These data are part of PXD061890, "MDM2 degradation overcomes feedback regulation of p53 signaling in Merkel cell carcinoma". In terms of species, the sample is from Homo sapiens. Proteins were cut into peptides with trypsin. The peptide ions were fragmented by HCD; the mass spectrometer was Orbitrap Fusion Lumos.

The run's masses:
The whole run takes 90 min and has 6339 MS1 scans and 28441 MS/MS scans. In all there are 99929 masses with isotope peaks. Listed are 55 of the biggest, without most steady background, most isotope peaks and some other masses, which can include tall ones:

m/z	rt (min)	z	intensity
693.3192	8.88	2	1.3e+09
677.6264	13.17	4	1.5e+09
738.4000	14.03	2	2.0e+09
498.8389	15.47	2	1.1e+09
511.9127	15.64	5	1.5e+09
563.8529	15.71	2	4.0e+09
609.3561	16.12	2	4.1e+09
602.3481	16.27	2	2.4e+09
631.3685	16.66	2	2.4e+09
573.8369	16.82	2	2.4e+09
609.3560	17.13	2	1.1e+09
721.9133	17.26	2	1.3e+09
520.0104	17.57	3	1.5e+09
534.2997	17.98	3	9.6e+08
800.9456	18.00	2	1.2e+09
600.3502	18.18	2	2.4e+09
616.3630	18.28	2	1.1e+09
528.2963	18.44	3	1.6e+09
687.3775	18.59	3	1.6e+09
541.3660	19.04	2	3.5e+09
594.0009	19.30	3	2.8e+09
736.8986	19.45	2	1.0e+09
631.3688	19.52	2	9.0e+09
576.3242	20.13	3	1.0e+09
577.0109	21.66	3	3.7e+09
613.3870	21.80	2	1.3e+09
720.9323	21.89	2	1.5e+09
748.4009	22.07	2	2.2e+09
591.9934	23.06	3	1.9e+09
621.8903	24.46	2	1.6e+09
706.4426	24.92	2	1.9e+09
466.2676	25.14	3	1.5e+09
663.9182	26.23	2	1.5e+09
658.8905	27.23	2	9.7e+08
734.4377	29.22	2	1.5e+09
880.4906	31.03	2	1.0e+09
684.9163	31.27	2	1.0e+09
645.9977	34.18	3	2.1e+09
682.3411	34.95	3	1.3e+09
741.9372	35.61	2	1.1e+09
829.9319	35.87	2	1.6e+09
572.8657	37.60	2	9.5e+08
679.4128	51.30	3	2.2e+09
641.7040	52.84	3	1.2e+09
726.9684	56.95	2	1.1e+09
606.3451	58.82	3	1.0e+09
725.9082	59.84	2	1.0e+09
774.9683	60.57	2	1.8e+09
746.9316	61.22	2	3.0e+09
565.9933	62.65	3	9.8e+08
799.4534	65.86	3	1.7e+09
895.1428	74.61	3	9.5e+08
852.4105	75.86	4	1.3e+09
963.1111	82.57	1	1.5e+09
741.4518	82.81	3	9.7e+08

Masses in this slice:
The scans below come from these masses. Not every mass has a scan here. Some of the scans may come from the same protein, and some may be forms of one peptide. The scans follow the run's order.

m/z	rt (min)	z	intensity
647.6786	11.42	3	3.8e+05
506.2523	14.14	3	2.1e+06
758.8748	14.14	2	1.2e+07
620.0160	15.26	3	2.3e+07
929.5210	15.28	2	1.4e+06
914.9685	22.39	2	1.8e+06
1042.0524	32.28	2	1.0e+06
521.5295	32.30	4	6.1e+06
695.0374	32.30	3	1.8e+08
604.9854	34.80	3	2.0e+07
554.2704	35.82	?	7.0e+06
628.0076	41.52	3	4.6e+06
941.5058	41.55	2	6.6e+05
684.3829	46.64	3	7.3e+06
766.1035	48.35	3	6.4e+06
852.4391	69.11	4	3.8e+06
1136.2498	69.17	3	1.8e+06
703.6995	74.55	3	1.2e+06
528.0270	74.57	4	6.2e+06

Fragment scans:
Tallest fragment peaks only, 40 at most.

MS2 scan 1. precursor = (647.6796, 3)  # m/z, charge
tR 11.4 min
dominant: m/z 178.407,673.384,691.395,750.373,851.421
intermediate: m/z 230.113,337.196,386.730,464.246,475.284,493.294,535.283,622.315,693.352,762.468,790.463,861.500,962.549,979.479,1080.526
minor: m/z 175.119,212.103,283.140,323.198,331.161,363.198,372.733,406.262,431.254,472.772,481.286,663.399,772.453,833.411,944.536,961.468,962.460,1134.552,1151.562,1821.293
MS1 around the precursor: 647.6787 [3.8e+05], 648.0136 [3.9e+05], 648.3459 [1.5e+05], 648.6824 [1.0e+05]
Best candidate: [TMTpro]-TSPTVATQTGASATSTR (very strong)
Fragment annotation:
y1	175.12
y3	363.20
y4	464.25
y5	535.28
y6	622.32
y7	693.35
y8	750.37
y9	851.42
y10	979.48
y11	1080.53
y12	1151.56
b1	406.26
b2	493.29
b4	691.40
b5	790.46
b6	861.50
b7	962.55
y9-H2O	833.41
y10-H2O	961.47
y10-NH3	962.46
b2-H2O	475.28
b4-H2O	673.38
b5-H2O	772.45
b7-H2O	944.54
a4	663.40
a5	762.47
int(TQ-H2O)	212.10
int(TQ)	230.11
int(TQT)	331.16

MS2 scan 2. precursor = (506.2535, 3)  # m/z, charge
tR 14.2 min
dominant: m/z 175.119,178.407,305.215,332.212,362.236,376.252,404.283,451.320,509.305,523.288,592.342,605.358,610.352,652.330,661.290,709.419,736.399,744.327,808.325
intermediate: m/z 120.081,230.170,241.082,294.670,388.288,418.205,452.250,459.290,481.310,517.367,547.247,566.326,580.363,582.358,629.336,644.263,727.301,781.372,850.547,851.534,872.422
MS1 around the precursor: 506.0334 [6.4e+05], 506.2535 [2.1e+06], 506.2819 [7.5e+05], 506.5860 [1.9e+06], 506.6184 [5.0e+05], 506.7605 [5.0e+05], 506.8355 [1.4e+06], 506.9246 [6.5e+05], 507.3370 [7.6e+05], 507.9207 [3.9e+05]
Best candidate: [TMTpro]-GFTVM[Oxidation]NENER (very strong)
Fragment annotation:
y1	175.12
y3	418.21
y4	547.25
y5	661.29
y6	808.33
b1	362.24
b2	509.31
b3	610.35
b4	709.42
y5-NH3	644.26
y6-CH4SO	744.33
b3-H2O	592.34
a2	481.31
a3	582.36
immonium F	120.08
cleaved tag	305.22

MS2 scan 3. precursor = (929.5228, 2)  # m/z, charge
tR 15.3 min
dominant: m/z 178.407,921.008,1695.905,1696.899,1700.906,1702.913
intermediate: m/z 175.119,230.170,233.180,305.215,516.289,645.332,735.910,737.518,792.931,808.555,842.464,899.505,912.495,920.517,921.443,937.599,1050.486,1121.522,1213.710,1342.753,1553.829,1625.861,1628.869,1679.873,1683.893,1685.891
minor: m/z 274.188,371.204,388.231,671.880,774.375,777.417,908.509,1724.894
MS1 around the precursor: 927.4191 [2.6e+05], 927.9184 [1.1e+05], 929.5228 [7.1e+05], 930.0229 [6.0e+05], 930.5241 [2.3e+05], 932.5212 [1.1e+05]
Best candidate: [TMTpro]-K[TMTpro]AEFEEQNVR (very strong)
Fragment annotation:
y1	175.12
y2	274.19
y3	388.23
y4	516.29
y5	645.33
y6	774.38
y7	921.44
y8	1050.49
y9	1121.52
b1	737.52
b2	808.56
b3	937.60
b5	1213.71
b6	1342.75
b6 2+	671.88
b7 2+	735.91
b8 2+	792.93
b9 2+	842.46
y3-NH3	371.20
p-H2O 2+	920.52
p-NH3 2+	921.01
cleaved tag	305.22

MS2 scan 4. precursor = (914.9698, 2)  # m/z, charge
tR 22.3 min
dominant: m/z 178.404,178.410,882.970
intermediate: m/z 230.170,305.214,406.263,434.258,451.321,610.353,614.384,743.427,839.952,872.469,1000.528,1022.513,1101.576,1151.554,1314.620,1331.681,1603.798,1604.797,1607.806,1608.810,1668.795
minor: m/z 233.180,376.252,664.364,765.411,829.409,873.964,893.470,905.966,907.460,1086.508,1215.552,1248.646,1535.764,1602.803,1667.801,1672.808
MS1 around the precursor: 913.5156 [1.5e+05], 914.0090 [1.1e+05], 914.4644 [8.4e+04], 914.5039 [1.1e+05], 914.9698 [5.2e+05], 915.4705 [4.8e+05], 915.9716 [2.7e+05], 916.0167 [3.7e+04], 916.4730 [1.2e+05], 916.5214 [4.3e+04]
Best candidate: [TMTpro]-EM[Oxidation]FTQEEYK[TMTpro] (very strong)
Fragment annotation:
y1	451.32
y2	614.38
y3	743.43
y4	872.47
y5	1000.53
y6	1101.58
y7	1248.65
b1	434.26
b4	829.41
b6	1086.51
b7	1215.55
y8-CH4SO	1331.68
b3-CH4SO	664.36
b4-CH4SO	765.41
b5-CH4SO	893.47
b6-CH4SO	1022.51
b7-CH4SO	1151.55
b8-CH4SO	1314.62
a1	406.26
p-CH4SO 2+	882.97
p-H2O 2+	905.97
cleaved tag	305.21

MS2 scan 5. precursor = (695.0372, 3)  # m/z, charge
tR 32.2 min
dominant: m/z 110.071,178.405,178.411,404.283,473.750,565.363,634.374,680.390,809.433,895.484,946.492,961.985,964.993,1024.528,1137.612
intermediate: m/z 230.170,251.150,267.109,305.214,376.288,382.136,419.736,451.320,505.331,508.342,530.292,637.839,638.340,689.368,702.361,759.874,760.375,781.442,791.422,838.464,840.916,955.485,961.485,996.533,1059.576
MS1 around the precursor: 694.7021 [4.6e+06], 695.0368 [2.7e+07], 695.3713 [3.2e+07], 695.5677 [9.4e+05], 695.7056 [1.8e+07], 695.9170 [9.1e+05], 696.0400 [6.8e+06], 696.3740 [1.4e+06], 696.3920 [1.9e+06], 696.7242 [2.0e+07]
Best candidate: [TMTpro]-VTEFGGELHEDGGK[TMTpro] (very strong)
Fragment annotation:
y1	451.32
y2	508.34
y3	565.36
y4	680.39
y5	809.43
y6	946.49
y6 2+	473.75
y7	1059.58
y7 2+	530.29
b1	404.28
b2	505.33
b3	634.37
b4	781.44
b5	838.46
b6	895.48
b7	1024.53
b8	1137.61
b9 2+	637.84
b10 2+	702.36
b11 2+	759.87
y5-H2O	791.42
a1	376.29
a7	996.53
p-NH3 3+	689.37
int(LH)	251.15
int(HE)	267.11
int(HED)	382.14
immonium H	110.07
cleaved tag	305.21
b9 2+ isotope	638.34

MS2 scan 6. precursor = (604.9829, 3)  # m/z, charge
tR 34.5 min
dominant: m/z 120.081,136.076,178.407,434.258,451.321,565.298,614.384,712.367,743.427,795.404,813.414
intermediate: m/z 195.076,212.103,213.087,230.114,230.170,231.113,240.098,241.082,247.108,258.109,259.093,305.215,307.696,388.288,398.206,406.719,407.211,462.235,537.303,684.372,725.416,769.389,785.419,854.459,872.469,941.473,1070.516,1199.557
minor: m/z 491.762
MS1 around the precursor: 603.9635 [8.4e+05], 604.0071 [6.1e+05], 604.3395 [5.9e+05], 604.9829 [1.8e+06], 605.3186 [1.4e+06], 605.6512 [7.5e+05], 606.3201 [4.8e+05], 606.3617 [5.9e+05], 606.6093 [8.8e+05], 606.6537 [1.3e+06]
Against scan 4, the neutral mass is about 16.00 Da lighter. The peaks in common include scan 4's b1, y1, y2, y3 and y4. Moved by the same mass: scan 4's b4 to 813.41, b6 to 1070.52, b7 to 1199.56.
Best candidate: [TMTpro]-EMFTQEEYK[TMTpro] (very strong)
Fragment annotation:
y1	451.32
y2	614.38
y2 2+	307.70
y3	743.43
y4	872.47
b1	434.26
b2	565.30
b3	712.37
b4	813.41
b5	941.47
b6	1070.52
b7	1199.56
y3-H2O	725.42
y4-H2O	854.46
y5-H2O 2+	491.76
b4-H2O	795.40
a2	537.30
a3	684.37
a4	785.42
int(TQ-H2O)	212.10
int(TQ)	230.11
int(QE-H2O)	240.10
int(EE-H2O)	241.08
int(QE)	258.11
int(EE)	259.09
immonium F	120.08
immonium Y	136.08
cleaved tag	305.22

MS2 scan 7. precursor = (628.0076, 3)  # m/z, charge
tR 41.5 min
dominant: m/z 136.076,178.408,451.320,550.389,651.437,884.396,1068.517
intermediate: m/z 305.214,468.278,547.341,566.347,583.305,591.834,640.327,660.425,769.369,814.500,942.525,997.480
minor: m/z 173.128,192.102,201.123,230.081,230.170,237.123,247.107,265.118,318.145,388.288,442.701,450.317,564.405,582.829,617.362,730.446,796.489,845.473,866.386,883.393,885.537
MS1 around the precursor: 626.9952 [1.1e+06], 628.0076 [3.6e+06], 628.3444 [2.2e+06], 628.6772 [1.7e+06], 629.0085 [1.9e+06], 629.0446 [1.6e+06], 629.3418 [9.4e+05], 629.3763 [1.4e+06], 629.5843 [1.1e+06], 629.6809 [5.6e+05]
Best candidate: [TMTpro]-YDGEDLAYTVK[TMTpro] (very strong)
Fragment annotation:
y1	451.32
y2	550.39
y3	651.44
y4	814.50
y5	885.54
b1	468.28
b2	583.31
b3	640.33
b4	769.37
b5	884.40
b6	997.48
b7	1068.52
y4-H2O	796.49
b5-H2O	866.39
int(TV-CO)	173.13
int(TV)	201.12
int(YT-CO)	237.12
int(YT-H2O)	247.11
int(YT)	265.12
immonium Y	136.08
cleaved tag	305.21

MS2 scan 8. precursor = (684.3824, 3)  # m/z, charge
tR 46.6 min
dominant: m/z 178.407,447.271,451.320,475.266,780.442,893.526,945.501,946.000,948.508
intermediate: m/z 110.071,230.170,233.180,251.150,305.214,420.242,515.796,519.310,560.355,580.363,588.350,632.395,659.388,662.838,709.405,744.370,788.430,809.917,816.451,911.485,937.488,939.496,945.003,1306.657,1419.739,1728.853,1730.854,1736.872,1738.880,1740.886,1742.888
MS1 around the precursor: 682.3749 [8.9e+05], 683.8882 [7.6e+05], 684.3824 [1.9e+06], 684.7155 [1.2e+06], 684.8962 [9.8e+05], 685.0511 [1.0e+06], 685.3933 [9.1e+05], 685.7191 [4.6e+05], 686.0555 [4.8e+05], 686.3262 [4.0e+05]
Best candidate: [TMTpro]-DVIINQEGEYIK[TMTpro] and a sodium ion in place of a proton (+21.982 Da), position not fixed by the fragments (weak)
Fragment annotation:
y1	451.32
y8	1306.66
y9	1419.74
y11 2+	816.45
b1	420.24
b2	519.31
b3	632.40
cleaved tag	305.21

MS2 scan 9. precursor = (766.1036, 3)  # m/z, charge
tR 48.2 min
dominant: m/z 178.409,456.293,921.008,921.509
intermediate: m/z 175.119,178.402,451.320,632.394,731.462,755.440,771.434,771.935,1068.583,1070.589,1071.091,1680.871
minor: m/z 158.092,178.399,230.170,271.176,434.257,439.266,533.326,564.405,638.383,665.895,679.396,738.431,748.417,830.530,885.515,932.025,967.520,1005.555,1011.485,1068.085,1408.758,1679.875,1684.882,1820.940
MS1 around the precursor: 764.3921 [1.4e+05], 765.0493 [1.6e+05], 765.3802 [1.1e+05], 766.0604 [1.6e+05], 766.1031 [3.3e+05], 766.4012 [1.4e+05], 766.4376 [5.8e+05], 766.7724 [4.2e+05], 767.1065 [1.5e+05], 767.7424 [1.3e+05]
Best candidate: [TMTpro]-EVVVVGATNRPDALDPALR (very strong)
Fragment annotation:
y1	175.12
y4	456.29
y7	755.44
y9	967.52
y18 2+	932.03
b1	434.26
b2	533.33
b3	632.39
b4	731.46
b5	830.53
b12 2+	771.43
b15 2+	921.01
y1-NH3	158.09
y2-NH3	271.18
y4-NH3	439.27
b12 2+ isotope	771.94

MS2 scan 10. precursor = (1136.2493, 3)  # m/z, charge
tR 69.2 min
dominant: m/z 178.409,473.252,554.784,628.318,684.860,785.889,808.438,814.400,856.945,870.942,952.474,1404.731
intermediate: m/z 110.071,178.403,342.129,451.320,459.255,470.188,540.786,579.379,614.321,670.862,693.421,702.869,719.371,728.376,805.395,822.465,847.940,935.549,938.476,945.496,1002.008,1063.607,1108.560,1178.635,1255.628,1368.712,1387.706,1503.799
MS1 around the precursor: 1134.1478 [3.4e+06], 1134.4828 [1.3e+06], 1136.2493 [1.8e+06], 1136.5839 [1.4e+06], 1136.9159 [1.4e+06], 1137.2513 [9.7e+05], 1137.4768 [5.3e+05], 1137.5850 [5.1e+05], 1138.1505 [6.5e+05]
Best candidate: [TMTpro]-VTSTDHYFLSDGLYVPEDQLENQK[TMTpro] (very strong)
Fragment annotation:
y1	451.32
y2	579.38
y4	822.47
y5	935.55
y6	1063.61
y7	1178.64
y9	1404.73
y9 2+	702.87
y10	1503.80
b5	808.44
b6	945.50
b6 2+	473.25
b7	1108.56
b7 2+	554.78
b8	1255.63
b8 2+	628.32
b9	1368.71
b9 2+	684.86
b10 2+	728.38
b11 2+	785.89
b12 2+	814.40
b13 2+	870.94
b14 2+	952.47
b15 2+	1002.01
y9-NH3	1387.71
b10-H2O 2+	719.37
b12-H2O 2+	805.40
int(PED)	342.13
int(PEDQ)	470.19
immonium H	110.07

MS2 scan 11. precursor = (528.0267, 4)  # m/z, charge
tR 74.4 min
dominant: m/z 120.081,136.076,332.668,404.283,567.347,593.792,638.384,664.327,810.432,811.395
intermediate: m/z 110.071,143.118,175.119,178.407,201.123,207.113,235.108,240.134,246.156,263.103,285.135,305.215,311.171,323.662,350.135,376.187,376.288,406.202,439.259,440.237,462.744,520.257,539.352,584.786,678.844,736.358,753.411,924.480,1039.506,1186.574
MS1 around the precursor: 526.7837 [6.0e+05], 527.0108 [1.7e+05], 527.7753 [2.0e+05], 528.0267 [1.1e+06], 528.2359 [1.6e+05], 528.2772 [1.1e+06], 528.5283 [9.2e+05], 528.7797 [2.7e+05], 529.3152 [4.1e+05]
Best candidate: [TMTpro]-VYADGIFDLFHSGHAR (very strong)
Fragment annotation:
y1	175.12
y2	246.16
y4	440.24
y6	664.33
y6 2+	332.67
y7	811.40
y7 2+	406.20
y8	924.48
y8 2+	462.74
y9	1039.51
y9 2+	520.26
y10	1186.57
y10 2+	593.79
y12 2+	678.84
y13 2+	736.36
b1	404.28
b2	567.35
b3	638.38
b4	753.41
b5	810.43
y6-H2O 2+	323.66
y10-H2O 2+	584.79
a1	376.29
a2	539.35
int(YA-CO)	207.11
int(YA)	235.11
int(FD)	263.10
int(FH)	285.14
int(YAD)	350.14
int(IFD)	376.19
immonium H	110.07
immonium F	120.08
immonium Y	136.08
cleaved tag	305.22

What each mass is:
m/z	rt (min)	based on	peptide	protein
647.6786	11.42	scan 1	[TMTpro]-TSPTVATQTGASATSTR	FAM117B
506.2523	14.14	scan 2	[TMTpro]-GFTVM[Oxidation]NENER	PCYT1A
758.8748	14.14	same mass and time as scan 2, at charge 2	[TMTpro]-GFTVM[Oxidation]NENER	PCYT1A
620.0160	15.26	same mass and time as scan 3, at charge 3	[TMTpro]-K[TMTpro]AEFEEQNVR	CGGBP1
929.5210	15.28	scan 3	[TMTpro]-K[TMTpro]AEFEEQNVR	CGGBP1
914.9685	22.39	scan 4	[TMTpro]-EM[Oxidation]FTQEEYK[TMTpro]	C5orf22
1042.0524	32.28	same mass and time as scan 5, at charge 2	[TMTpro]-VTEFGGELHEDGGK[TMTpro]	CGGBP1
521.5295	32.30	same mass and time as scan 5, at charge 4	[TMTpro]-VTEFGGELHEDGGK[TMTpro]	CGGBP1
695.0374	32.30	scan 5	[TMTpro]-VTEFGGELHEDGGK[TMTpro]	CGGBP1
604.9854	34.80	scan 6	[TMTpro]-EMFTQEEYK[TMTpro]	C5orf22
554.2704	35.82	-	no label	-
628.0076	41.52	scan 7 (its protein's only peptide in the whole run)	[TMTpro]-YDGEDLAYTVK[TMTpro]	FNDC3A (rests on one peptide)
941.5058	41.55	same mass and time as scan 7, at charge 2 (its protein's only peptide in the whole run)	[TMTpro]-YDGEDLAYTVK[TMTpro]	FNDC3A (rests on one peptide)
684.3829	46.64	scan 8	[TMTpro]-DVIINQEGEYIK[TMTpro], carrying a sodium ion in place of a proton (+21.982 Da) at an undetermined site (only a guess)	EML4, if the peptide is right
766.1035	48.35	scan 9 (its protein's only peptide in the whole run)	[TMTpro]-EVVVVGATNRPDALDPALR	AFG2B (rests on one peptide)
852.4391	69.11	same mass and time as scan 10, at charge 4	[TMTpro]-VTSTDHYFLSDGLYVPEDQLENQK[TMTpro]	C5orf22
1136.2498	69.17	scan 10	[TMTpro]-VTSTDHYFLSDGLYVPEDQLENQK[TMTpro]	C5orf22
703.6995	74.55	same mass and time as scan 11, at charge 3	[TMTpro]-VYADGIFDLFHSGHAR	PCYT1A (or a close relative)
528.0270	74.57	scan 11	[TMTpro]-VYADGIFDLFHSGHAR	PCYT1A (or a close relative)

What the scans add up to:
- Scans 2 and 11: 2 peptides of Choline-phosphate cytidylyltransferase A (PCYT1A, P49585). These scans cover residues 79-94 and 123-132 of its 367 residues. 1 of the peptides could also come from a close relative.
- Scans 3 and 5: 2 peptides of CGG triplet repeat-binding protein 1 (CGGBP1, Q9UFW8). These scans cover residues 27-40 and 71-80 of its 167 residues.
- Scans 4, 6 and 10: 2 peptides of UPF0489 protein C5orf22 (C5orf22, Q49AR2). These scans cover residues 127-150 and 265-273 of its 442 residues.